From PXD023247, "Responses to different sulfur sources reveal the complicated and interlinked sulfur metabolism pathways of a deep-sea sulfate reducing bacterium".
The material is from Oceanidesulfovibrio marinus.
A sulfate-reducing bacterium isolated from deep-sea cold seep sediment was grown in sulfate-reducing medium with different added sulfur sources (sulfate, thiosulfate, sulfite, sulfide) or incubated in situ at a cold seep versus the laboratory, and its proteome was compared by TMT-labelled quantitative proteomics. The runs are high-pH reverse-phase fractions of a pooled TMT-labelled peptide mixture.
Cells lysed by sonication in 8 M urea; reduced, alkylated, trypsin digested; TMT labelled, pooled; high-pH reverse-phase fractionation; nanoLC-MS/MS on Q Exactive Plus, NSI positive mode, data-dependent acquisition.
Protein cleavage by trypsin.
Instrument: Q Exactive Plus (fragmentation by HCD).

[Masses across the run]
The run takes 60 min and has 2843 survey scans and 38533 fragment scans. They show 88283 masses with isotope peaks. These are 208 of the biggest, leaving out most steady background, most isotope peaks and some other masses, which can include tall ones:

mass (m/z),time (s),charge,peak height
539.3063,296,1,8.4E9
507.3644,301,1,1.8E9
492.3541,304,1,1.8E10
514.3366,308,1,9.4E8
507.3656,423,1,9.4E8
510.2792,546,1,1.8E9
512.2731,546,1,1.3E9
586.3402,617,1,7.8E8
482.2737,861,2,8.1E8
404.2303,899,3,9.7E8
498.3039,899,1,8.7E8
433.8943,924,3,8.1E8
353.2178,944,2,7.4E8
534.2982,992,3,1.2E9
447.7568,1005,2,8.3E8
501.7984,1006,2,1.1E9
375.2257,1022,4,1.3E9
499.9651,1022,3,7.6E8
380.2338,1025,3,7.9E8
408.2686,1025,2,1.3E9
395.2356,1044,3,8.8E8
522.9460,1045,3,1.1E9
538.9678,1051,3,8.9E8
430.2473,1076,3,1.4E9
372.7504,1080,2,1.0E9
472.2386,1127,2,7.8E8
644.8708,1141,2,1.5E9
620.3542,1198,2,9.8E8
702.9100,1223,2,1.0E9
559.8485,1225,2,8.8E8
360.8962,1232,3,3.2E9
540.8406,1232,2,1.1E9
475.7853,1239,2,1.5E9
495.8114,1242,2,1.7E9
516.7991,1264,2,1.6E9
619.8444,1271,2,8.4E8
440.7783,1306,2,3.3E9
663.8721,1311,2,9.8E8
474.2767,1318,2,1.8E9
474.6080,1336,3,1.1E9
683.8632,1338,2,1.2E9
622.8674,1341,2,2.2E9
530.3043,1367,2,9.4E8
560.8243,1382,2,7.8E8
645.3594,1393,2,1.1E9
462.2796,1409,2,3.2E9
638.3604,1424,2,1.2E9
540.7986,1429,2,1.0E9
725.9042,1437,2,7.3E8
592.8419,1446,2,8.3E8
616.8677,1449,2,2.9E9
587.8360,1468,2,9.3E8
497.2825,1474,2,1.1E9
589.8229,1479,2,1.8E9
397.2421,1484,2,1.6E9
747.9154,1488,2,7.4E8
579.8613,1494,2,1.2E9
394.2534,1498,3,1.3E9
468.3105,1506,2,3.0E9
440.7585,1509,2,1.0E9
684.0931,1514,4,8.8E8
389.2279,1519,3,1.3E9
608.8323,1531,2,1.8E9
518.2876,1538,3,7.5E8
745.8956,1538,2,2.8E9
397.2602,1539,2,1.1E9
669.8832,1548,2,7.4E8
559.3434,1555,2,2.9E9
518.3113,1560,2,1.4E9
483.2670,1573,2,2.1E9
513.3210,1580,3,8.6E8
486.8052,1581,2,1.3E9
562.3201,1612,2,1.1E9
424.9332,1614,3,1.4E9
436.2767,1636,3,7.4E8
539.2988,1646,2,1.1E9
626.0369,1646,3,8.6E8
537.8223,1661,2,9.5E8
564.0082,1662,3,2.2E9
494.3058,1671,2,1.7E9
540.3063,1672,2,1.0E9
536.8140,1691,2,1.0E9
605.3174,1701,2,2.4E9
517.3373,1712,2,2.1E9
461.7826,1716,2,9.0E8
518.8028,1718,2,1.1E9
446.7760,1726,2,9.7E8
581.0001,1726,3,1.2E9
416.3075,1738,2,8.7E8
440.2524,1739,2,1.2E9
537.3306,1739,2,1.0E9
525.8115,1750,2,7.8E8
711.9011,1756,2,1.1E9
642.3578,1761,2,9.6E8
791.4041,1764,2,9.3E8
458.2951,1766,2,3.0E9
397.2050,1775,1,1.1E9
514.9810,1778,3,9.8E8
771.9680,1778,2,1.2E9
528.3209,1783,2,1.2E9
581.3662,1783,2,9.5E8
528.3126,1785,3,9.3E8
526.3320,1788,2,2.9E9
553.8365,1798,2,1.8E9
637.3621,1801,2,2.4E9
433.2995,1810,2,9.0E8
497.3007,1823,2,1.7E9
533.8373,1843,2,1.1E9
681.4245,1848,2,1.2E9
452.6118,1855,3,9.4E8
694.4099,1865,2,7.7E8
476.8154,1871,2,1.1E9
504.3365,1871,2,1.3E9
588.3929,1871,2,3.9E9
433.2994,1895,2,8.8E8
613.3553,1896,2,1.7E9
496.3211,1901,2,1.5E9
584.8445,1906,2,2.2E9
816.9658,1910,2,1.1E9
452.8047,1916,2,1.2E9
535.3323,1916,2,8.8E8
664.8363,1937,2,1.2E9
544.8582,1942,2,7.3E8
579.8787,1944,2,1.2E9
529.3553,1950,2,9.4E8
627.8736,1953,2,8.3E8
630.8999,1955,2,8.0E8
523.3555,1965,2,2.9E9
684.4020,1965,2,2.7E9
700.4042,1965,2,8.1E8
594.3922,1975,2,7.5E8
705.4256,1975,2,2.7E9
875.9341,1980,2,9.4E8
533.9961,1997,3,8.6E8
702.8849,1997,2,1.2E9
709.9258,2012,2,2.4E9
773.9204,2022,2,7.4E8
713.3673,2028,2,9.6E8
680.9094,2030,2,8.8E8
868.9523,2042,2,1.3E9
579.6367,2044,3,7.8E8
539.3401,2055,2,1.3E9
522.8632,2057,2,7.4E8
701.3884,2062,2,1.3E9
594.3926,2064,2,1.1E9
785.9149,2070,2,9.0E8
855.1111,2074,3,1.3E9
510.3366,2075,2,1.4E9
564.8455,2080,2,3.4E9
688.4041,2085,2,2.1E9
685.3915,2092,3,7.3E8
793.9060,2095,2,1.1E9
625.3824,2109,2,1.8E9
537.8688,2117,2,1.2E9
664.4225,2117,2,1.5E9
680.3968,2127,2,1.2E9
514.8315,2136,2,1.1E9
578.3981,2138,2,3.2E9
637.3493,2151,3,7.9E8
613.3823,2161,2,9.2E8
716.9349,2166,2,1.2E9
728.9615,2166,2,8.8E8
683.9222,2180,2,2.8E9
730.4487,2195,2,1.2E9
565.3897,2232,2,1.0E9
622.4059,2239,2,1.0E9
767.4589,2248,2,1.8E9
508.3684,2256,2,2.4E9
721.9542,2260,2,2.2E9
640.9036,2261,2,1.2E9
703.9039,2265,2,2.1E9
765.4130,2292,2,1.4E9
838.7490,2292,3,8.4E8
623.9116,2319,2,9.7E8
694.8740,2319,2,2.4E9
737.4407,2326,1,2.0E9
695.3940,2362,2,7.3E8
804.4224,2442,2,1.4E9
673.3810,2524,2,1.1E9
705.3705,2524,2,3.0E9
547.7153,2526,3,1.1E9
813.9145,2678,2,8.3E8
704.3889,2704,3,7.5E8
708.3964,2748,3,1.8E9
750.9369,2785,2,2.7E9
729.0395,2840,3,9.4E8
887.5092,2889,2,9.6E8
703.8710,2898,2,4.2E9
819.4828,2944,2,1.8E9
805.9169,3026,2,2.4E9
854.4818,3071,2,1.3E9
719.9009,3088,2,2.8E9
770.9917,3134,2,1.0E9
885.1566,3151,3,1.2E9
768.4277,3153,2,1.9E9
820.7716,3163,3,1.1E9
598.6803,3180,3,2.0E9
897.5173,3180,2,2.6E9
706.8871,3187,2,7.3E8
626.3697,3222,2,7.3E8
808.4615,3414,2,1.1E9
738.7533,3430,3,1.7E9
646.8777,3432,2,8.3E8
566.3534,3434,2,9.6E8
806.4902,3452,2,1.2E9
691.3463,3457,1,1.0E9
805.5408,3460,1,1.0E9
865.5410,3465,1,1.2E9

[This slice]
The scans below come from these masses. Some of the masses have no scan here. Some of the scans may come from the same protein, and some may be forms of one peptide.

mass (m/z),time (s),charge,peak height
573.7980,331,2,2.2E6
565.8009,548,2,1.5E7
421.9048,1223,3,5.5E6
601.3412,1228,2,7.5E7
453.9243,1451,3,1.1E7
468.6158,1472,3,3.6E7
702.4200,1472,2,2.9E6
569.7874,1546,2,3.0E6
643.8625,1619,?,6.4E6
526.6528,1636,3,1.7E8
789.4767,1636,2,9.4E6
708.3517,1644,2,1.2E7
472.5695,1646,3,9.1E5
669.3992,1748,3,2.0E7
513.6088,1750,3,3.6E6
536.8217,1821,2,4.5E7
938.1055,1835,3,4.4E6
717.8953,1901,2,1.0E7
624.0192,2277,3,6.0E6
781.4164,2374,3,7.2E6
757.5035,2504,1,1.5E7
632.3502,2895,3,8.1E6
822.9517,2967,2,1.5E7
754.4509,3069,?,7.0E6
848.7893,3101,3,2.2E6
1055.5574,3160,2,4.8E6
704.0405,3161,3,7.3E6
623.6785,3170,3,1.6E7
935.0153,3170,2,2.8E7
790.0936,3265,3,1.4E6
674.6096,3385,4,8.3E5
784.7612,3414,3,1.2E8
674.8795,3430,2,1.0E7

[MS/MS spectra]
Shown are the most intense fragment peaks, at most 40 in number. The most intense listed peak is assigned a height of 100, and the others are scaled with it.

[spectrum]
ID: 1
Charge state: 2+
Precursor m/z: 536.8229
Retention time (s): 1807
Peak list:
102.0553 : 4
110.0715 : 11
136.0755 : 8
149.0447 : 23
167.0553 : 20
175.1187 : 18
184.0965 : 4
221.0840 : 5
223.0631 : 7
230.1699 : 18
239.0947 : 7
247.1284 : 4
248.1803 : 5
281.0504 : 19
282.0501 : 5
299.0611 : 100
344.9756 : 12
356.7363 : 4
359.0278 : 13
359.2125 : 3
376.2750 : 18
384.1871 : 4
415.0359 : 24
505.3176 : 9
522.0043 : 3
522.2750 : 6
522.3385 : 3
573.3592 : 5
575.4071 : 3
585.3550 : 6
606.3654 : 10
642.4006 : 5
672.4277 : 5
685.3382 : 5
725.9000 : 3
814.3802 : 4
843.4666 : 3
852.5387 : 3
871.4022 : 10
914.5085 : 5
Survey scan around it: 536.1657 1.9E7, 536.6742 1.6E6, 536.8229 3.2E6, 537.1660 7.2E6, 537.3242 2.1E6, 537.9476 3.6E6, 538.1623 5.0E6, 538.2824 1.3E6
Ions assigned:
175.1187	y1
573.3592	b3
672.4277	b4
384.1871	y3-NH3
102.0553	imm(E)
230.1699	cleaved tag
Peptide candidates:
1. (tmt)-PVFVPER	60%

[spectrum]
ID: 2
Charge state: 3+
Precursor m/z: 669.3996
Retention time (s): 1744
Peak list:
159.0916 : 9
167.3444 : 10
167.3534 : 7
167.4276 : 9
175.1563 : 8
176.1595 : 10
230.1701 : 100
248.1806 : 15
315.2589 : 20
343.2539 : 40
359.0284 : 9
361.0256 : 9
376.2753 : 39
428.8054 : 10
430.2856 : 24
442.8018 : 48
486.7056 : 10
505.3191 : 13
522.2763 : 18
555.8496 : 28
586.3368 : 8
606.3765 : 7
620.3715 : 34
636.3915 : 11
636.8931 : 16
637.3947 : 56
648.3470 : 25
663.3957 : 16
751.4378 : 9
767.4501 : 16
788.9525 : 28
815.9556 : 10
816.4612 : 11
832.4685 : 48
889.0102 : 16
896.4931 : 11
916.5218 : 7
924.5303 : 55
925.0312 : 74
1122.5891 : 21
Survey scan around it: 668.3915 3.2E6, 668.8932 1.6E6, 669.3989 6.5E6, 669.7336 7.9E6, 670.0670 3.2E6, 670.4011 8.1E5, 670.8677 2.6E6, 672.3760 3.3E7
Ions assigned:
376.2753	y1
505.3191	y2
767.4501	y4
896.4931	y5
1122.5891	y7
788.9525	y9(2+)
832.4685	y10(2+)
343.2539	b1
430.2856	b2
442.8018	b4(2+)
555.8496	b6(2+)
620.3715	b7(2+)
751.4378	b9(2+)
815.9556	b10(2+)
315.2589	a1
663.3957	prec-H2O(3+)
230.1701	cleaved tag
816.4612	b10(2+) iso1
Peptide candidates:
1. (tmt)-ISPK(tmt)PEEVYEK(tmt)	99%
From: Aminodeoxychorismate lyase (E8L03_08820, A0ABX6NFM4)

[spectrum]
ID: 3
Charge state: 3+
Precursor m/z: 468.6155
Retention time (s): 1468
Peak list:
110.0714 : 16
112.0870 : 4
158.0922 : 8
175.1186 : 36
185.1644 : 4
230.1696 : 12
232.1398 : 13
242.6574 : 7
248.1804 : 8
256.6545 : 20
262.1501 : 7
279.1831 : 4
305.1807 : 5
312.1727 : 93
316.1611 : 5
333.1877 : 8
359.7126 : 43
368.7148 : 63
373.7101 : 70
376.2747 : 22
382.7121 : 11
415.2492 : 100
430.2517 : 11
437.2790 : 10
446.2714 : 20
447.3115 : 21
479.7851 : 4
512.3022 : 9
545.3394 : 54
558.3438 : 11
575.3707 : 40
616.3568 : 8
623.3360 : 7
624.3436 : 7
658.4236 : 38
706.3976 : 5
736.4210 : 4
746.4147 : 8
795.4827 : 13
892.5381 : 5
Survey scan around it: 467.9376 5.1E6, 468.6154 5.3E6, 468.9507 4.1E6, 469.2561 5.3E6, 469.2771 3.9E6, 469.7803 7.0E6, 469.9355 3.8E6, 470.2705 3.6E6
Ions assigned:
175.1186	y1
232.1398	y2
333.1877	y3
446.2714	y4
545.3394	y5
658.4236	y6
795.4827	y7
892.5381	y8
415.2492	b2
512.3022	b3
746.4147	b5
373.7101	b5(2+)
430.2517	b6(2+)
479.7851	b7(2+)
158.0922	y1-NH3
316.1611	y3-NH3
110.0714	imm(H)
112.0870	imm(R-NH3)
230.1696	cleaved tag
Peptide candidates:
1. (tmt)-ANPPHIVLTGR	99%
From: corrinoid adenosyltransferase (DQK91_18305, A0A6P1ZF57)

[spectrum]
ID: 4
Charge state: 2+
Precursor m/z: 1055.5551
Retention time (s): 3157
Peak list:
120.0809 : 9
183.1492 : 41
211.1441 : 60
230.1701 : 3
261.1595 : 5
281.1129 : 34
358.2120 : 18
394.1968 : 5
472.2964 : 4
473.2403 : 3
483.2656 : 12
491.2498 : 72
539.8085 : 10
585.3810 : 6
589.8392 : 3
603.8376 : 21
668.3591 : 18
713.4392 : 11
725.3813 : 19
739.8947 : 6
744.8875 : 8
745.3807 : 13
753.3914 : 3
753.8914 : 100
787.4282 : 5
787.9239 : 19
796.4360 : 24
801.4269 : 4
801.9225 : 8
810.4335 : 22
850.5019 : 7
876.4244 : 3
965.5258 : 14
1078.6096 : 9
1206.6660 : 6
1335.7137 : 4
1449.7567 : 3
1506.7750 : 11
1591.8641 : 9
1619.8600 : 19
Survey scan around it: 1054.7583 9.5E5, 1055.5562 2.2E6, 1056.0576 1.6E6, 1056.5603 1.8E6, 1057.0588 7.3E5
Ions assigned:
281.1129	y2
394.1968	y3
491.2498	y4
472.2964	b2
585.3810	b3
713.4392	b4
850.5019	b5
965.5258	b6
1078.6096	b7
1206.6660	b8
603.8376	b8(2+)
1335.7137	b9
668.3591	b9(2+)
1449.7567	b10
725.3813	b10(2+)
1506.7750	b11
753.8914	b11(2+)
1619.8600	b12
810.4335	b12(2+)
473.2403	y4-H2O
744.8875	b11-H2O(2+)
745.3807	b11-NH3(2+)
801.4269	b12-H2O(2+)
801.9225	b12-NH3(2+)
1591.8641	a12
183.1492	IP-CO internal
211.1441	IP internal
261.1595	LF internal
358.2120	PLF internal
120.0809	imm(F)
230.1701	cleaved tag
Peptide candidates:
1. (tmt)-ELLQHDLQENGIPLFD	99%
From: Aminodeoxychorismate lyase (E8L03_08820, A0ABX6NFM4)

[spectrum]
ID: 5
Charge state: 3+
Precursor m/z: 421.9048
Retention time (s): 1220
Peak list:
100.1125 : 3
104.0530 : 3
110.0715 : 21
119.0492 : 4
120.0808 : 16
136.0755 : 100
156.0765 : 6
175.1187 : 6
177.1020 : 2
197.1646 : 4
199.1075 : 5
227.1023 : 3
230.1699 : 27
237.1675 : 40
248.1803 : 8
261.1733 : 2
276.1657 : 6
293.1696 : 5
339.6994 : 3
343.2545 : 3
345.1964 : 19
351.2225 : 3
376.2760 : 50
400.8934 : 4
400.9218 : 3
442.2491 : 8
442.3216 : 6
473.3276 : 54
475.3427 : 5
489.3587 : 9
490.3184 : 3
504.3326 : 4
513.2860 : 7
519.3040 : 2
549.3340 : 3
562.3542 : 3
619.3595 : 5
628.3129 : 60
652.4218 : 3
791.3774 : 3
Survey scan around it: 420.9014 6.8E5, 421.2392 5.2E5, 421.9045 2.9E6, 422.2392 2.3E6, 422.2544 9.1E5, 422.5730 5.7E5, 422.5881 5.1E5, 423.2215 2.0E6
Ions assigned:
376.2760	y1
473.3276	y2
237.1675	y2(2+)
345.1964	b1
442.2491	b2
513.2860	b3
628.3129	b4
791.3774	b5
619.3595	y3-NH3
136.0755	imm(Y)
230.1699	cleaved tag
Peptide candidates:
1. (tmt)-DPADYPK(tmt)	99%
From: corrinoid adenosyltransferase (DQK91_18305, A0A6P1ZF57)

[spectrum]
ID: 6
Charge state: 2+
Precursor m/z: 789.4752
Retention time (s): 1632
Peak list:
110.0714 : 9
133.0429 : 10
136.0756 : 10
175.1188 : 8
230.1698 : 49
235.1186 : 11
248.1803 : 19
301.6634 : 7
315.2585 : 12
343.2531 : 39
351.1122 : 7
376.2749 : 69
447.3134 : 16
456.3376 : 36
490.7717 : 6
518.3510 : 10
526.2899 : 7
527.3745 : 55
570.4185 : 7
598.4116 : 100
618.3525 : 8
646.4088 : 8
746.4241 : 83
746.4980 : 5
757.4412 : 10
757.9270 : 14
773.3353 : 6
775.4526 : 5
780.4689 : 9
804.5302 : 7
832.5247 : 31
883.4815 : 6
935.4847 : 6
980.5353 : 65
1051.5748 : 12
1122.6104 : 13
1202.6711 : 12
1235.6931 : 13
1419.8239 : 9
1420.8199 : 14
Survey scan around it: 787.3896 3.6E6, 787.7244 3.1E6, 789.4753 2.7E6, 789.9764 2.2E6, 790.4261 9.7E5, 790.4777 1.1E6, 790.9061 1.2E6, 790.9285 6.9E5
Ions assigned:
376.2749	y1
746.4241	y5
883.4815	y6
980.5353	y7
490.7717	y7(2+)
1051.5748	y8
526.2899	y8(2+)
1122.6104	y9
1235.6931	y10
618.3525	y10(2+)
343.2531	b1
456.3376	b2
527.3745	b3
598.4116	b4
832.5247	b6
1202.6711	b10
315.2585	a1
570.4185	a4
804.5302	a6
780.4689	prec-H2O(2+)
235.1186	PH internal
110.0714	imm(H)
230.1698	cleaved tag
Peptide candidates:
1. (tmt)-LLAAPHPGTDK(tmt)	99%
From: Aminodeoxychorismate lyase (E8L03_08820, A0ABX6NFM4)

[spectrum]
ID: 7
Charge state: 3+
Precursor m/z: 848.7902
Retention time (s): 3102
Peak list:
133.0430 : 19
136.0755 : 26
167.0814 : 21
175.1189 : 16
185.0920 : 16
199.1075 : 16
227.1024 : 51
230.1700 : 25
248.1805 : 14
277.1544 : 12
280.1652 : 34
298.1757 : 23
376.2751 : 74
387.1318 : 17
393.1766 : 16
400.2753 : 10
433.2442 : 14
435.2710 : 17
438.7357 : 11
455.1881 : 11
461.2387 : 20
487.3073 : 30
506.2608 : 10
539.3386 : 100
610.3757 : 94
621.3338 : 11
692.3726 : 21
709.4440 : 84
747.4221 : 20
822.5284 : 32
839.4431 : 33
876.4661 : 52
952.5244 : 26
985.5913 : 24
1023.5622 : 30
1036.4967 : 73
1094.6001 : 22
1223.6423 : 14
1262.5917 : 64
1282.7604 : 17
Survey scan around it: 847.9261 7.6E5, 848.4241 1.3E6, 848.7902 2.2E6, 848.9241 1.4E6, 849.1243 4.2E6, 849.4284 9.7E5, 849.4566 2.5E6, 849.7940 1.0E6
Ions assigned:
376.2751	y1
539.3386	y2
610.3757	y3
709.4440	y4
822.5284	y5
985.5913	y6
1282.7604	y9
400.2753	b2
487.3073	b3
747.4221	b5
876.4661	b6
1036.4967	b7
1262.5917	b9
167.0814	SP-H2O internal
185.0920	SP internal
199.1075	PE-CO internal
227.1024	PE internal
277.1544	LY internal
280.1652	ISP-H2O internal
298.1757	ISP internal
387.1318	EC(cam)P internal
461.2387	ISPY internal
133.0430	imm(C(cam))
136.0755	imm(Y)
230.1700	cleaved tag
Peptide candidates:
1. (tmt)-GISPYEC(cam)PEPSLYIVAYK(tmt)	99%
From: Aminodeoxychorismate lyase (E8L03_08820, A0ABX6NFM4)

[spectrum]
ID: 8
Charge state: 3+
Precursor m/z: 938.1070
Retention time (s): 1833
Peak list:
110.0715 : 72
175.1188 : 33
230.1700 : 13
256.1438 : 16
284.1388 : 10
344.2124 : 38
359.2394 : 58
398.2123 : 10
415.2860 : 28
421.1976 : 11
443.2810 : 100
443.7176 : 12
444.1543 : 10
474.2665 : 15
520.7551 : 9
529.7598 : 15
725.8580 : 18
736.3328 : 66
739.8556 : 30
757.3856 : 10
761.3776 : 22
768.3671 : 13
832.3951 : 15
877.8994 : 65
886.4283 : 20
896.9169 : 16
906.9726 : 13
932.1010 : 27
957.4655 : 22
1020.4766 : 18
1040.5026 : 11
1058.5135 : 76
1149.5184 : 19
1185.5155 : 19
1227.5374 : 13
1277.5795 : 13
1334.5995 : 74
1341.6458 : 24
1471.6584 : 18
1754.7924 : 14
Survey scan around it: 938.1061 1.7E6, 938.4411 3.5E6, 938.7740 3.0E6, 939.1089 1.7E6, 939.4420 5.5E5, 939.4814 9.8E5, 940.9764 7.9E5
Ions assigned:
175.1188	y1
359.2394	y3
474.2665	y4
761.3776	y7
1020.4766	y9
1149.5184	y10
1277.5795	y11
1334.5995	y12
1471.6584	y13
736.3328	y13(2+)
1754.7924	y15
877.8994	y15(2+)
1185.5155	y21(2+)
344.2124	b1
443.2810	b2
757.3856	b5
886.4283	b6
957.4655	b7
1058.5135	b8
1341.6458	b10
739.8556	b11(2+)
768.3671	b12(2+)
832.3951	b13(2+)
896.9169	b14(2+)
1227.5374	b20(2+)
1040.5026	b8-H2O
415.2860	a2
932.1010	prec-H2O(3+)
256.1438	PW-CO internal
284.1388	PW internal
421.1976	PWH internal
444.1543	PGC(cam)E internal
110.0715	imm(H)
230.1700	cleaved tag
Peptide candidates:
1. (tmt)-NVPGC(cam)EATPWHGQEC(cam)VSAEDALR	99%
From: Amidohydrolase (E8L03_07510, A0ABX6NFH0)

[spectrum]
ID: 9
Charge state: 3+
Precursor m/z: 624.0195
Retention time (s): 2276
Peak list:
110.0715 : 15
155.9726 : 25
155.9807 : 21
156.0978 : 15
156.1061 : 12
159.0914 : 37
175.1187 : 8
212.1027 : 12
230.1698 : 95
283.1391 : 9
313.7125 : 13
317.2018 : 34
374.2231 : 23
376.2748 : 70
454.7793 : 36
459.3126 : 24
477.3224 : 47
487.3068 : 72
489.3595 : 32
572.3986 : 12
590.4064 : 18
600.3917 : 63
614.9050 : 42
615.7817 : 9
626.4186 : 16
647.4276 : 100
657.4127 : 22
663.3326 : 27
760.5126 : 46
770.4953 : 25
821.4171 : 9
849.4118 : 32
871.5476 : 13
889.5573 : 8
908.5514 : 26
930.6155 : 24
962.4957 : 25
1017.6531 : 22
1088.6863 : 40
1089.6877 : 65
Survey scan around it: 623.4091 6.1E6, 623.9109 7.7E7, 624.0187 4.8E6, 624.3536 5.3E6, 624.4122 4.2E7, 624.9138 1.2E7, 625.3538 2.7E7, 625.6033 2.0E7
Ions assigned:
376.2748	y1
489.3595	y2
626.4186	y3
313.7125	y3(2+)
908.5514	y6
454.7793	y6(2+)
663.3326	b4
849.4118	b5
962.4957	b6
821.4171	a5
283.1391	PNA internal
110.0715	imm(H)
159.0914	imm(W)
230.1698	cleaved tag
Peptide candidates:
1. (tmt)-TMNSWIPNAHIK(tmt)	99%
From: Transaldolase (E8L03_20695, A0ABX6NLS1)
Likely interfering peptide: (tmt)-SGLIGLTK(tmt) (2+, m/z 623.91): b2 374.2231, y2 477.3224, b3 487.3068, y3 590.4064, b4 600.3917, y4 647.4276, b5 657.4127, y5 760.5126, b6 770.4953, b7 871.5476, y7 930.6155

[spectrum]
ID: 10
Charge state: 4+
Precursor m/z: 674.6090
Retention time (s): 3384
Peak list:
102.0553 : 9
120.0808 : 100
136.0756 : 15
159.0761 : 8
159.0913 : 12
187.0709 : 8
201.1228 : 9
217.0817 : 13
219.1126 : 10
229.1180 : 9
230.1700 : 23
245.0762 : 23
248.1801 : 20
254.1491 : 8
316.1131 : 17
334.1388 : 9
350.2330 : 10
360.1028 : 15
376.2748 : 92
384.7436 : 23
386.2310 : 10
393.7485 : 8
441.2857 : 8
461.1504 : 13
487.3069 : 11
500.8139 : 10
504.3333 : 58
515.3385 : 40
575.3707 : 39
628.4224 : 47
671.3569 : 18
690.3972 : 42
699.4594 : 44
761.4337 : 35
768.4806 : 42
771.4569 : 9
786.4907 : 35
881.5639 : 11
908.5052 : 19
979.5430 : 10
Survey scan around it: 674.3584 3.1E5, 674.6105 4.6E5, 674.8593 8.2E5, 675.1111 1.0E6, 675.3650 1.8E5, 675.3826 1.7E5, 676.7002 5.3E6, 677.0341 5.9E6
Ions assigned:
376.2748	y1
504.3333	y2
575.3707	y3
690.3972	y4
761.4337	y5
908.5052	y6
979.5430	y7
515.3385	b3
628.4224	b4
699.4594	b5
786.4907	b6
487.3069	y2-NH3
768.4806	b6-H2O
881.5639	b7-H2O
159.0761	AS internal
187.0709	AD internal
201.1228	SL internal
217.0817	TD internal
219.1126	AF internal
229.1180	DI internal
245.0762	DE internal
316.1131	DEA internal
334.1388	FAD internal
360.1028	DED internal
461.1504	TDED internal
102.0553	imm(E)
120.0808	imm(F)
230.1700	cleaved tag
Peptide candidates:
1. (tmt)-TLALASLTDEDIDEAFADAQK(tmt)	99%
From: Amidohydrolase (E8L03_07510, A0ABX6NFH0)

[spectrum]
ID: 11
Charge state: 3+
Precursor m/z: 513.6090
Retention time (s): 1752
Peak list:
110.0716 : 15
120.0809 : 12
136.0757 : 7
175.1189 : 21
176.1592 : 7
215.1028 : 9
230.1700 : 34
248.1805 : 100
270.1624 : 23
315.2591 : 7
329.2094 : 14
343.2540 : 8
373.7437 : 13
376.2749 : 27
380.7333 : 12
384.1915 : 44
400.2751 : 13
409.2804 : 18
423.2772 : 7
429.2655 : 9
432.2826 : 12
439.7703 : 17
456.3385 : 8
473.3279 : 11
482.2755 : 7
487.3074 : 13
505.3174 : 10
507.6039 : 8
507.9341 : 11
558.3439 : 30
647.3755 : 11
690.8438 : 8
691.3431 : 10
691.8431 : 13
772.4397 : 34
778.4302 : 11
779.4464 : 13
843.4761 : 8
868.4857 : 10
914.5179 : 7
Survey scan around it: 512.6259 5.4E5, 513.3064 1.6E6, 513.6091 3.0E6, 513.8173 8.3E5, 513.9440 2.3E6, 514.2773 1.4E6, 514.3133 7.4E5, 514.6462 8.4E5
Ions assigned: nothing assigned
Peptide candidates: not identified

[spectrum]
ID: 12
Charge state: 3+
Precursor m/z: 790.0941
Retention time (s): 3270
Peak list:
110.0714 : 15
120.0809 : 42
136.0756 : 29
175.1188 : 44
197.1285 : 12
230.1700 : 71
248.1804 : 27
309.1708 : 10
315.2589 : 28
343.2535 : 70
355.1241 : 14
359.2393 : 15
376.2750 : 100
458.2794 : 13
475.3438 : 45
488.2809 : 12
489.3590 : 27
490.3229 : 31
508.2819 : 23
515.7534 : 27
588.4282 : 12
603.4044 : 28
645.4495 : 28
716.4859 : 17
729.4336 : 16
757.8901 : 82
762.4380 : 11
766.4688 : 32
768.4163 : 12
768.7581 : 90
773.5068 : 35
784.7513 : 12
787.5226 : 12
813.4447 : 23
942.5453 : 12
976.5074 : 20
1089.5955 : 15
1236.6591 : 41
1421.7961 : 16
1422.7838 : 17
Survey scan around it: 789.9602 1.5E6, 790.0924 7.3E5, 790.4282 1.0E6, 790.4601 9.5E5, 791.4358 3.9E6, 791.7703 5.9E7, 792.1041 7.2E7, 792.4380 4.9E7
Ions assigned:
376.2750	y1
489.3590	y2
716.4859	y4
787.5226	y5
343.2535	b1
458.2794	b2
515.7534	b7(2+)
768.4163	b5-H2O
315.2589	a1
768.7581	prec-CH4SO(3+)
120.0809	imm(F)
230.1700	cleaved tag
Peptide candidates:
1. (tmt)-LDDRGEDGM(ox)SFIANLLK(tmt)	90%
From: Transaldolase (E8L03_20695, A0ABX6NLS1)
Likely interfering peptide: (tmt)-IFIYPVEEAIR (2+, m/z 789.96): y1 175.1188, y3 359.2393, y4 488.2809, b2 490.3229, b3 603.4044, b4 766.4688, y7 813.4447, y8 976.5074, y9 1089.5955, y10 1236.6591

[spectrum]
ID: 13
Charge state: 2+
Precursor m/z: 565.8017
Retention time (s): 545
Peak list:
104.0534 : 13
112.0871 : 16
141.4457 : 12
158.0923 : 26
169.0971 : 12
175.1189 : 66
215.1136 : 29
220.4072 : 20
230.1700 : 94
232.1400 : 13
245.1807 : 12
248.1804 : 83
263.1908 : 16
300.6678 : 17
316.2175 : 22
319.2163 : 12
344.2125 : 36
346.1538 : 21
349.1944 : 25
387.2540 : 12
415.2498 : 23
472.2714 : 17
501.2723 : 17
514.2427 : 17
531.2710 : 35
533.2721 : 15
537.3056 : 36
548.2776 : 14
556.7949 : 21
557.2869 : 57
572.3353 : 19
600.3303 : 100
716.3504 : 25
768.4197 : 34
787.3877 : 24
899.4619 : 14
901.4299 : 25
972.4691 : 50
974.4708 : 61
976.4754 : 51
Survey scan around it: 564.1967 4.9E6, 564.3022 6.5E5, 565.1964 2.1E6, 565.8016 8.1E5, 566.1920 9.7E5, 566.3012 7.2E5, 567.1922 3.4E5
Ions assigned:
175.1189	y1
232.1400	y2
531.2710	y5
716.3504	y7
787.3877	y8
344.2125	b1
415.2498	b2
472.2714	b3
600.3303	b4
768.4197	b6
899.4619	b7
158.0923	y1-NH3
215.1136	y2-NH3
346.1538	y3-NH3
514.2427	y5-NH3
316.2175	a1
387.2540	a2
572.3353	a4
556.7949	prec-H2O(2+)
557.2869	prec-NH3(2+)
169.0971	PA internal
104.0534	imm(M)
112.0871	imm(R-NH3)
230.1700	cleaved tag
Peptide candidates:
1. (tmt)-NAGQPAMGR	99%
From: Amidohydrolase (E8L03_07510, A0ABX6NFH0)

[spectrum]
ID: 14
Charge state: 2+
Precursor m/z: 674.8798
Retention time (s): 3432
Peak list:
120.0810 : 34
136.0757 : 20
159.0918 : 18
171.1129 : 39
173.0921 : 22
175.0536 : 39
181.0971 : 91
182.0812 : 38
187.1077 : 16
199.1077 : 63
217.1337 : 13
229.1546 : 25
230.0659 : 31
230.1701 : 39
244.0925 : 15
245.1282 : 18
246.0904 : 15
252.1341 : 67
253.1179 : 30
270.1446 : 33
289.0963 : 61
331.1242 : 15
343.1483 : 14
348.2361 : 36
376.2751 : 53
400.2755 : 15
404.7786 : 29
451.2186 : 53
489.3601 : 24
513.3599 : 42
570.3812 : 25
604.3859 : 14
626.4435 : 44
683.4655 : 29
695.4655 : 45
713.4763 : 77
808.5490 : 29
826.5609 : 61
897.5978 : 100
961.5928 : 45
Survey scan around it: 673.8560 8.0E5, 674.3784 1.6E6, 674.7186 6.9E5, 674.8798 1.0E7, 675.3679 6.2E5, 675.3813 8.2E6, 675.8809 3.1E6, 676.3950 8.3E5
Ions assigned: nothing assigned
Peptide candidates: no confident match

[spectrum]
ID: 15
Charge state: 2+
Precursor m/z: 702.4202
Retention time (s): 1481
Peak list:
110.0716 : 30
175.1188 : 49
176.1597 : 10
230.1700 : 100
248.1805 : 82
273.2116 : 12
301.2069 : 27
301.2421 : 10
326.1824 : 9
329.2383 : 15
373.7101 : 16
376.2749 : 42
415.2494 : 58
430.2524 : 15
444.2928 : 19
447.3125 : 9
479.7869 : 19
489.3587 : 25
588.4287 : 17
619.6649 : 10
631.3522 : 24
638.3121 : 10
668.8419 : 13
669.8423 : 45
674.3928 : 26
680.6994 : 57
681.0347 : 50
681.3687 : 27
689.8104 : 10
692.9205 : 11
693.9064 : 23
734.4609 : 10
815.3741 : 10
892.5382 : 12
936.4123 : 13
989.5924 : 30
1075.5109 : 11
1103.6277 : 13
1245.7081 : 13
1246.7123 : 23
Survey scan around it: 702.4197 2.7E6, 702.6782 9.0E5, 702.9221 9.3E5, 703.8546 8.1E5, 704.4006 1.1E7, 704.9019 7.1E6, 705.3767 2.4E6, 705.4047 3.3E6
The same neutral mass as scan 3, at another charge and at about the same time. Shared peaks include that scan's b2, b5(2+), b6(2+), b7(2+), y1 and y8.
Ions assigned:
175.1188	y1
892.5382	y8
989.5924	y9
1103.6277	y10
301.2069	b1
415.2494	b2
373.7101	b5(2+)
430.2524	b6(2+)
479.7869	b7(2+)
273.2116	a1
693.9064	prec-NH3(2+)
110.0716	imm(H)
230.1700	cleaved tag
Peptide candidates:
1. (tmt)-ANPPHIVLTGR	99%
From: corrinoid adenosyltransferase (DQK91_18305, A0A6P1ZF57)

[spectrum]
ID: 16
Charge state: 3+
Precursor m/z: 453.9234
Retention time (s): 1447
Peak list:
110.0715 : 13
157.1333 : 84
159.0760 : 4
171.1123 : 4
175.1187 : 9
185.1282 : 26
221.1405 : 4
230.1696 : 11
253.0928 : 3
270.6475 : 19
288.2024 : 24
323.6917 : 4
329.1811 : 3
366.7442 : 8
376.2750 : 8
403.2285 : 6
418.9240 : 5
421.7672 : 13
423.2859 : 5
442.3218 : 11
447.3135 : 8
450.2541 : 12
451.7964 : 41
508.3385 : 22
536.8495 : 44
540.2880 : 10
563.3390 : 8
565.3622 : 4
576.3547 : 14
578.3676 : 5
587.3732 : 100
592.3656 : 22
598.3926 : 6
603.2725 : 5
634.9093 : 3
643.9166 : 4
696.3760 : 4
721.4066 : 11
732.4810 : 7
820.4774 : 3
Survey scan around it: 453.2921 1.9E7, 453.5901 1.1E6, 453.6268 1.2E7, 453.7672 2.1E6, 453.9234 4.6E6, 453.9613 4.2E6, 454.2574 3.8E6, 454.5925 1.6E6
Ions assigned:
175.1187	y1
288.2024	y2
403.2285	y3
540.2880	y4
270.6475	y4(2+)
696.3760	y6
450.2541	b2
563.3390	b3
721.4066	b5
820.4774	b6
329.1811	GITG internal
110.0715	imm(H)
230.1696	cleaved tag
Peptide candidates:
1. (tmt)-YGITGVHDLR	99%
From: Amidohydrolase (E8L03_07510, A0ABX6NFH0)

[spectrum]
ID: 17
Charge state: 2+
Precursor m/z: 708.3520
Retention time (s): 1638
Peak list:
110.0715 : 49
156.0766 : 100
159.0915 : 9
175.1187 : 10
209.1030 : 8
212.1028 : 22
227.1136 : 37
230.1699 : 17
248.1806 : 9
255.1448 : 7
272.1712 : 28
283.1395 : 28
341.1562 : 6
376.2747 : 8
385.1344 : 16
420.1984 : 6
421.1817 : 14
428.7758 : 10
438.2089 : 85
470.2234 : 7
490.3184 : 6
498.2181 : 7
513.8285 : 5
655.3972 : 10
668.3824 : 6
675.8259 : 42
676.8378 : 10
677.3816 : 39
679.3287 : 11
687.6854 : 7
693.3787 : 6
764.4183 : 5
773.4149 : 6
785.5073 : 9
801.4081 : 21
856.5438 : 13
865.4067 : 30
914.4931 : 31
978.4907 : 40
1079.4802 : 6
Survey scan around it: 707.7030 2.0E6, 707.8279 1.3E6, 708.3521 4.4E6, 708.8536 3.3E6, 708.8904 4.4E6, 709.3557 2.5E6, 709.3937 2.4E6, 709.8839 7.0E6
Ions assigned:
156.0766	y1
227.1136	y2
341.1562	y3
438.2089	y4
679.3287	b4
865.4067	b5
978.4907	b6
209.1030	y2-H2O
420.1984	y4-H2O
421.1817	y4-NH3
801.4081	b5-CH4SO
914.4931	b6-CH4SO
212.1028	PN internal
283.1395	PNA internal
110.0715	imm(H)
159.0915	imm(W)
230.1699	cleaved tag
Peptide candidates:
1. (tmt)-TM(ox)NSWIPNAH	98%
From: Transaldolase (E8L03_20695, A0ABX6NLS1)

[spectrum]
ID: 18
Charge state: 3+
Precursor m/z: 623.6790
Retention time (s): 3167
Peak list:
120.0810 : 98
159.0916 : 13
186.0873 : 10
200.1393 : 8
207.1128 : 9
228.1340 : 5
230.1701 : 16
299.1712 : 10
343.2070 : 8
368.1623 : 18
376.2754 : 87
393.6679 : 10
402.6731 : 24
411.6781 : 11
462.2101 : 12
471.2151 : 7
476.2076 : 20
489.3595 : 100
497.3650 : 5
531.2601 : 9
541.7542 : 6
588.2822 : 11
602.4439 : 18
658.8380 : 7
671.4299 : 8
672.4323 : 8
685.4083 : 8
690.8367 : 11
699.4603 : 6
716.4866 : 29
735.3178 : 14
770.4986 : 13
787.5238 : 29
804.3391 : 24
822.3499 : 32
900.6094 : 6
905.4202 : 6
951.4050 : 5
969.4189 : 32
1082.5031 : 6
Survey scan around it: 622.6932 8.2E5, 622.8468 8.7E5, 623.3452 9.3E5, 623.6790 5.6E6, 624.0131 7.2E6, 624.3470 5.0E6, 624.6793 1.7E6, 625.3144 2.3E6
Compared with scan 12, this peptide measures about 499.25 Da lighter. Recurring here: that scan's y1, y2, y4 and y5.
Ions assigned:
376.2754	y1
489.3595	y2
602.4439	y3
716.4866	y4
787.5238	y5
900.6094	y6
531.2601	b3
588.2822	b4
735.3178	b5
822.3499	b6
969.4189	b7
1082.5031	b8
699.4603	y4-NH3
770.4986	y5-NH3
804.3391	b6-H2O
905.4202	b7-CH4SO
951.4050	b7-H2O
186.0873	AN internal
200.1393	NL-CO internal
228.1340	NL internal
299.1712	IAN internal
120.0810	imm(F)
230.1701	cleaved tag
Peptide candidates:
1. (tmt)-GEDGM(ox)SFIANLLK(tmt)	99%
From: Transaldolase (E8L03_20695, A0ABX6NLS1)

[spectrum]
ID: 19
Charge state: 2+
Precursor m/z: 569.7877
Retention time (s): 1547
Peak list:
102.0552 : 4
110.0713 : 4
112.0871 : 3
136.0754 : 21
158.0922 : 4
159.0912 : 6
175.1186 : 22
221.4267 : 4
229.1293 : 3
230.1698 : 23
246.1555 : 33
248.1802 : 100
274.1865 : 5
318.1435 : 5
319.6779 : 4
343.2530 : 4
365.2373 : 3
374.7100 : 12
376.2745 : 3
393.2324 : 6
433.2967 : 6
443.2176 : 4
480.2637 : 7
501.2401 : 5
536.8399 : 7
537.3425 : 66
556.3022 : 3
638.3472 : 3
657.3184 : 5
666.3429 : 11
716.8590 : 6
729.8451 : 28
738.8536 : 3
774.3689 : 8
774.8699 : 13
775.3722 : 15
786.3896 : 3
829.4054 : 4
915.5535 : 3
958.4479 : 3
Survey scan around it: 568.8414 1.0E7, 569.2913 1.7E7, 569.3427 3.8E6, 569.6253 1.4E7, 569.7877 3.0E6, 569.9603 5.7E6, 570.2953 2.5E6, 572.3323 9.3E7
Ions assigned: nothing assigned
Peptide candidates: no peptide assigned

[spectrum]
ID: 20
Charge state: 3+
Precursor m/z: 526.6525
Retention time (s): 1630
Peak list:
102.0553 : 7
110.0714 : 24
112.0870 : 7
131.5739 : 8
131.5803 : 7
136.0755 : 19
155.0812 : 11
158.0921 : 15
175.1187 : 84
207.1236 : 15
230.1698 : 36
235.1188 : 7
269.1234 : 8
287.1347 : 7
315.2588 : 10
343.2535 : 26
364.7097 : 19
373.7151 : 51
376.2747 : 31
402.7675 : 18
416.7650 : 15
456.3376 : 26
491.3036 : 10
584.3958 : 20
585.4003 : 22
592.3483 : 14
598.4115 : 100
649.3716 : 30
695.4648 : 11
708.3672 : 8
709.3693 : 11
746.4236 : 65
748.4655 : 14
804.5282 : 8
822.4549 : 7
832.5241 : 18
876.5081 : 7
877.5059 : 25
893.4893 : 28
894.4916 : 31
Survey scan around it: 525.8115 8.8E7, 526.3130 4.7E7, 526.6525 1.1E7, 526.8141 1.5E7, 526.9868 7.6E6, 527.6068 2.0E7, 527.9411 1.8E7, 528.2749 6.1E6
The same neutral mass as scan 6, at another charge and at about the same time. Shared peaks include that scan's b1, b2, b4, b6, y1 and y5.
Ions assigned:
376.2747	y1
491.3036	y2
592.3483	y3
649.3716	y4
746.4236	y5
373.7151	y5(2+)
343.2535	b1
456.3376	b2
598.4115	b4
695.4648	b5
832.5241	b6
416.7650	b6(2+)
364.7097	y5-H2O(2+)
315.2588	a1
804.5282	a6
155.0812	PG internal
207.1236	PH-CO internal
235.1188	PH internal
110.0714	imm(H)
230.1698	cleaved tag
Peptide candidates:
1. (tmt)-LLAAPHPGTDK(tmt)	99%
From: Aminodeoxychorismate lyase (E8L03_08820, A0ABX6NFM4)

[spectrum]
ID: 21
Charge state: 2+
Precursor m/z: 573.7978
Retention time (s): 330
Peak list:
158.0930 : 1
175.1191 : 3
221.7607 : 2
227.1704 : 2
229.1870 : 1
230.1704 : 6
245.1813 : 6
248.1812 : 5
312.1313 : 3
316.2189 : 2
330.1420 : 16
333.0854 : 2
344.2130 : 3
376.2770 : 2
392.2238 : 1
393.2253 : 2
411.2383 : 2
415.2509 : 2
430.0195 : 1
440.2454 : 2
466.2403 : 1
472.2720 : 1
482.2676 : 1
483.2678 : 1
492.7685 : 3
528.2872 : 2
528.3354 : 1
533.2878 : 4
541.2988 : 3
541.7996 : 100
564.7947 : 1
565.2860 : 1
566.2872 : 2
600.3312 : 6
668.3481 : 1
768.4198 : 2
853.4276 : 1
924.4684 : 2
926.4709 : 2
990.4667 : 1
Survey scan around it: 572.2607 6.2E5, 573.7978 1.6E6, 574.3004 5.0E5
Relative to scan 13, this peptide measures about 15.99 Da heavier. Shared peaks include scan 13's b1, b2, b3, b4, b6 and y1.
Ions assigned:
175.1191	y1
344.2130	b1
415.2509	b2
472.2720	b3
600.3312	b4
768.4198	b6
158.0930	y1-NH3
483.2678	y5-CH4SO
668.3481	y7-CH4SO
316.2189	a1
541.7996	prec-CH4SO(2+)
564.7947	prec-H2O(2+)
565.2860	prec-NH3(2+)
230.1704	cleaved tag
Peptide candidates:
1. (tmt)-NAGQPAM(ox)GR	90%
From: Amidohydrolase (E8L03_07510, A0ABX6NFH0)

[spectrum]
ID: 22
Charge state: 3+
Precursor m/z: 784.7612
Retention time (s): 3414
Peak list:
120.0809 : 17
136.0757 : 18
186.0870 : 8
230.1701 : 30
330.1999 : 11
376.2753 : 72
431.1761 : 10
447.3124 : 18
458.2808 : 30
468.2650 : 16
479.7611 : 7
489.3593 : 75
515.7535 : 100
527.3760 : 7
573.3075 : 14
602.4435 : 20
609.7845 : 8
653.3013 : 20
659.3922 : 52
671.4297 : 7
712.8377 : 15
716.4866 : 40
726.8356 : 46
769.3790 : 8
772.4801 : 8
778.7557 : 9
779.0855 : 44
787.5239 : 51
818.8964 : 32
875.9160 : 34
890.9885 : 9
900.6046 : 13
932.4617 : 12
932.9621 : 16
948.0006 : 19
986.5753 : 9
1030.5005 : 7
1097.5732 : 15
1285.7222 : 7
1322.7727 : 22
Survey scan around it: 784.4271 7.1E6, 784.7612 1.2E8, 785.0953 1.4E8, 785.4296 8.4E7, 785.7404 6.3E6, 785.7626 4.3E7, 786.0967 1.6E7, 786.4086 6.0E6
Against scan 12, this peptide measures about 16.00 Da lighter. The peaks in common include scan 12's b2, b7(2+), y1, y2, y4 and y5.
Ions assigned:
376.2753	y1
489.3593	y2
602.4435	y3
716.4866	y4
787.5239	y5
900.6046	y6
1322.7727	y10
948.0006	y15(2+)
458.2808	b2
573.3075	b3
1030.5005	b7
515.7535	b7(2+)
609.7845	b9(2+)
653.3013	b10(2+)
726.8356	b11(2+)
818.8964	b13(2+)
875.9160	b14(2+)
932.4617	b15(2+)
778.7557	prec-H2O(3+)
779.0855	prec-NH3(3+)
186.0870	AN internal
120.0809	imm(F)
230.1701	cleaved tag
932.9621	b15(2+) iso1
Peptide candidates:
1. (tmt)-LDDRGEDGMSFIANLLK(tmt)	99%
From: Transaldolase (E8L03_20695, A0ABX6NLS1)

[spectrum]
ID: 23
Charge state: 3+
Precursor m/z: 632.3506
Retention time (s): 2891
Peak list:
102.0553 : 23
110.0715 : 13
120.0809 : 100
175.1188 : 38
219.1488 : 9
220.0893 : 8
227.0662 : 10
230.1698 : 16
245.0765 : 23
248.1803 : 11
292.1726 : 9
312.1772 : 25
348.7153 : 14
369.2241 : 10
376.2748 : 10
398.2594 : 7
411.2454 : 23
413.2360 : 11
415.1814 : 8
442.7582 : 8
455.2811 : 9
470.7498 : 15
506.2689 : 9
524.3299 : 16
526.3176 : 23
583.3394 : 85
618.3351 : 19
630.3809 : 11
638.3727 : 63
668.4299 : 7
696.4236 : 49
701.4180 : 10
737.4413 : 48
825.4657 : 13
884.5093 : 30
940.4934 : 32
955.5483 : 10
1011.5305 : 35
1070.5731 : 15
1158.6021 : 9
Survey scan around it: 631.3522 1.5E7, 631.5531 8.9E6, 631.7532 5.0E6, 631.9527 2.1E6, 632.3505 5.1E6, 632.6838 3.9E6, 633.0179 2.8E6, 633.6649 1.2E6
Ions assigned:
175.1188	y1
312.1772	y2
411.2454	y3
524.3299	y4
638.3727	y5
737.4413	y6
369.2241	y6(2+)
884.5093	y7
442.7582	y7(2+)
955.5483	y8
1070.5731	y9
398.2594	b2
455.2811	b3
526.3176	b4
583.3394	b5
696.4236	b6
825.4657	b7
940.4934	b8
1011.5305	b9
1158.6021	b10
668.4299	a6
227.0662	ED-H2O internal
245.0765	ED internal
415.1814	GLED internal
102.0553	imm(E)
110.0715	imm(H)
120.0809	imm(F)
230.1698	cleaved tag
Peptide candidates:
1. (tmt)-PAGAGLEDAFVNLVHR	99%
From: ABC transporter ATP-binding protein (E8L03_16250, A0ABX6NIG4)

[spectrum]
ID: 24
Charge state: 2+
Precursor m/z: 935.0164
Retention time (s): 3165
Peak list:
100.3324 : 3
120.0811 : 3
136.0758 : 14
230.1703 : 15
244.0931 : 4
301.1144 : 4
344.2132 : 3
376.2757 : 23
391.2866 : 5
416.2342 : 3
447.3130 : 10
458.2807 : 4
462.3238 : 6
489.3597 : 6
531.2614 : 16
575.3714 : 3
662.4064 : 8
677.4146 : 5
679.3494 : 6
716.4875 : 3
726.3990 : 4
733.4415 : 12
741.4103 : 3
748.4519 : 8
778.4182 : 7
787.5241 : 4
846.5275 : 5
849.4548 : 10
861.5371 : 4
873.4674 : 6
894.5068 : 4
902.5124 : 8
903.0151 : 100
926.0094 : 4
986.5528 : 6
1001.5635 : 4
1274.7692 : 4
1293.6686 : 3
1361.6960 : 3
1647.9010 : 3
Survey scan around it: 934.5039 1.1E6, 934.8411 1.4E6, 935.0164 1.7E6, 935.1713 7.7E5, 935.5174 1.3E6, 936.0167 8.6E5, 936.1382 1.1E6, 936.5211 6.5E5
Same neutral mass as scan 18, in a different charge state and at about the same time. Recurring here: that scan's b3, y1, y2, y4 and y5.
Ions assigned:
376.2757	y1
489.3597	y2
716.4875	y4
787.5241	y5
416.2342	b2
531.2614	b3
1274.7692	y10-CH4SO
903.0151	prec-CH4SO(2+)
926.0094	prec-H2O(2+)
120.0811	imm(F)
230.1703	cleaved tag
Peptide candidates:
1. (tmt)-GEDGM(ox)SFIANLLK(tmt)	99%
From: Transaldolase (E8L03_20695, A0ABX6NLS1)

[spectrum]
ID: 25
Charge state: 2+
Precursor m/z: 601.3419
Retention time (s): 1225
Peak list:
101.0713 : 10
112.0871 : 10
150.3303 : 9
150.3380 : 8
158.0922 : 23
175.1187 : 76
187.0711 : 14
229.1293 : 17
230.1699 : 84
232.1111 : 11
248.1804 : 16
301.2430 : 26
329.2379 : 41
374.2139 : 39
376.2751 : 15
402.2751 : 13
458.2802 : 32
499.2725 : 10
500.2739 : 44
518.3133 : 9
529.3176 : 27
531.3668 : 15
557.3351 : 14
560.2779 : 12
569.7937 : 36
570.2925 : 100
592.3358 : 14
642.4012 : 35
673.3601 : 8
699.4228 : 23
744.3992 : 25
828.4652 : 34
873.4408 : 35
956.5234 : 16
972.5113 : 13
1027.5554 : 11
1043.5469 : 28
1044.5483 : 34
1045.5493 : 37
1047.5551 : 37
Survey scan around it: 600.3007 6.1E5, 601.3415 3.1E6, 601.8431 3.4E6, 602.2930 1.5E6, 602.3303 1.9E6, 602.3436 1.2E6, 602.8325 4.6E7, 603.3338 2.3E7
Ions assigned:
175.1187	y1
374.2139	y3
560.2779	y5
673.3601	y6
744.3992	y7
873.4408	y8
329.2379	b1
458.2802	b2
529.3176	b3
642.4012	b4
699.4228	b5
828.4652	b6
956.5234	b7
1027.5554	b8
158.0922	y1-NH3
229.1293	y2-NH3
301.2430	a1
592.3358	prec-H2O(2+)
187.0711	GE internal
101.0713	imm(Q)
112.0871	imm(R-NH3)
230.1699	cleaved tag
Peptide candidates:
1. (tmt)-VEALGEQAR	99%
From: Amidohydrolase (E8L03_07510, A0ABX6NFH0)

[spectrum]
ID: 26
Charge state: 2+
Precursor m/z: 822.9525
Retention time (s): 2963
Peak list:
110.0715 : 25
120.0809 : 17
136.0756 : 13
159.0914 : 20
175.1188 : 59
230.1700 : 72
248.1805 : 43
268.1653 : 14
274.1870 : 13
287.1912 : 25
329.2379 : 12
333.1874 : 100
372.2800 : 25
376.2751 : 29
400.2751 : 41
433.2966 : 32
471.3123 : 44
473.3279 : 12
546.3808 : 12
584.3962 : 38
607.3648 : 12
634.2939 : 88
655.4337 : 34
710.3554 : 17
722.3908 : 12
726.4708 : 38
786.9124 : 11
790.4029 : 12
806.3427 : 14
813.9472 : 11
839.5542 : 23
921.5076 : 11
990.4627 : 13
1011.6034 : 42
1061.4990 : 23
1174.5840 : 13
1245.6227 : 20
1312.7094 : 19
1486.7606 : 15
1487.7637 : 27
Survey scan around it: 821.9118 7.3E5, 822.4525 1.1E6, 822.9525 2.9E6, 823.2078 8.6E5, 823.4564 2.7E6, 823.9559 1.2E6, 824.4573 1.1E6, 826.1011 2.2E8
Ions assigned:
175.1188	y1
333.1874	y3
634.2939	y5
806.3427	y7
990.4627	y9
1061.4990	y10
1174.5840	y11
1245.6227	y12
287.1912	b1
400.2751	b2
471.3123	b3
584.3962	b4
655.4337	b5
726.4708	b6
839.5542	b7
1011.6034	b9
1312.7094	b11
372.2800	a2
813.9472	prec-H2O(2+)
159.0914	imm(W)
230.1700	cleaved tag
Peptide candidates:
1. (tmt)-GIALAAIGDWDSAR	99%
From: SLH domain-containing protein (DQK91_11995, A0A6P1ZGI0)

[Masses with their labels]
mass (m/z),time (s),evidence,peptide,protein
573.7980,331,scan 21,(tmt)-NAGQPAM(ox)GR,Amidohydrolase (A0ABX6NFH0)
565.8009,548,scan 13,(tmt)-NAGQPAMGR,Amidohydrolase (A0ABX6NFH0)
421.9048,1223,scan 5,(tmt)-DPADYPK(tmt),corrinoid adenosyltransferase (A0A6P1ZF57)
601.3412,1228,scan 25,(tmt)-VEALGEQAR,Amidohydrolase (A0ABX6NFH0)
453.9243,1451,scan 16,(tmt)-YGITGVHDLR,Amidohydrolase (A0ABX6NFH0)
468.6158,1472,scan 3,(tmt)-ANPPHIVLTGR,corrinoid adenosyltransferase (A0A6P1ZF57)
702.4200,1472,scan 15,(tmt)-ANPPHIVLTGR,corrinoid adenosyltransferase (A0A6P1ZF57)
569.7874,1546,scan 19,unknown,-
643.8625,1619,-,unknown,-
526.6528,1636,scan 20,(tmt)-LLAAPHPGTDK(tmt),Aminodeoxychorismate lyase (A0ABX6NFM4)
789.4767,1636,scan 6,(tmt)-LLAAPHPGTDK(tmt),Aminodeoxychorismate lyase (A0ABX6NFM4)
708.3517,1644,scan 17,(tmt)-TM(ox)NSWIPNAH,Transaldolase (A0ABX6NLS1)
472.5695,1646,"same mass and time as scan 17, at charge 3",(tmt)-TM(ox)NSWIPNAH,Transaldolase (A0ABX6NLS1)
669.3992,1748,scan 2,(tmt)-ISPK(tmt)PEEVYEK(tmt),Aminodeoxychorismate lyase (A0ABX6NFM4)
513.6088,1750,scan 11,unknown,-
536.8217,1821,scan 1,(tmt)-PVFVPER (uncertain),-
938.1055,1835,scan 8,(tmt)-NVPGC(cam)EATPWHGQEC(cam)VSAEDALR,Amidohydrolase (A0ABX6NFH0)
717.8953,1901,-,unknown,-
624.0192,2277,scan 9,(tmt)-TMNSWIPNAHIK(tmt),Transaldolase (A0ABX6NLS1)
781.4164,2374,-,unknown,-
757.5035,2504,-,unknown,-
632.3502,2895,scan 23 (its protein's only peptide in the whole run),(tmt)-PAGAGLEDAFVNLVHR,ABC transporter ATP-binding protein (A0ABX6NIG4) (rests on one peptide)
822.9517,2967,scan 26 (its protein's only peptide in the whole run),(tmt)-GIALAAIGDWDSAR,SLH domain-containing protein (A0A6P1ZGI0) (rests on one peptide)
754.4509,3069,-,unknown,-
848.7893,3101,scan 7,(tmt)-GISPYEC(cam)PEPSLYIVAYK(tmt),Aminodeoxychorismate lyase (A0ABX6NFM4)
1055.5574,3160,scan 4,(tmt)-ELLQHDLQENGIPLFD,Aminodeoxychorismate lyase (A0ABX6NFM4)
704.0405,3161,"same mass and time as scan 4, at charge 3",(tmt)-ELLQHDLQENGIPLFD,Aminodeoxychorismate lyase (A0ABX6NFM4)
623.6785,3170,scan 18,(tmt)-GEDGM(ox)SFIANLLK(tmt),Transaldolase (A0ABX6NLS1)
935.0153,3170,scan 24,(tmt)-GEDGM(ox)SFIANLLK(tmt),Transaldolase (A0ABX6NLS1)
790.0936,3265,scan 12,(tmt)-LDDRGEDGM(ox)SFIANLLK(tmt),Transaldolase (A0ABX6NLS1)
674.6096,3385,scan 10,(tmt)-TLALASLTDEDIDEAFADAQK(tmt),Amidohydrolase (A0ABX6NFH0)
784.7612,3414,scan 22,(tmt)-LDDRGEDGMSFIANLLK(tmt),Transaldolase (A0ABX6NLS1)
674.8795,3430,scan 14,unknown,-

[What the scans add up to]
- Scans 2, 4, 6, 7 and 20: 4 peptides of Aminodeoxychorismate lyase (E8L03_08820, A0ABX6NFM4). These scans cover residues 15-25, 128-156 and 301-316 of its 316 residues.
- Scans 3, 5 and 15: 2 peptides of corrinoid adenosyltransferase (DQK91_18305, A0A6P1ZF57). These scans cover residues 66-72 and 143-153 of its 188 residues.
- Scans 8, 10, 13, 16, 21 and 25: 5 peptides of Amidohydrolase (E8L03_07510, A0ABX6NFH0). These scans cover residues 33-41, 161-169, 192-212, 217-226 and 454-476 of its 538 residues.
- Scans 9, 12, 17, 18, 22 and 24: 4 peptides of Transaldolase (E8L03_20695, A0ABX6NLS1). These scans cover residues 102-113 and 169-185 of its 288 residues.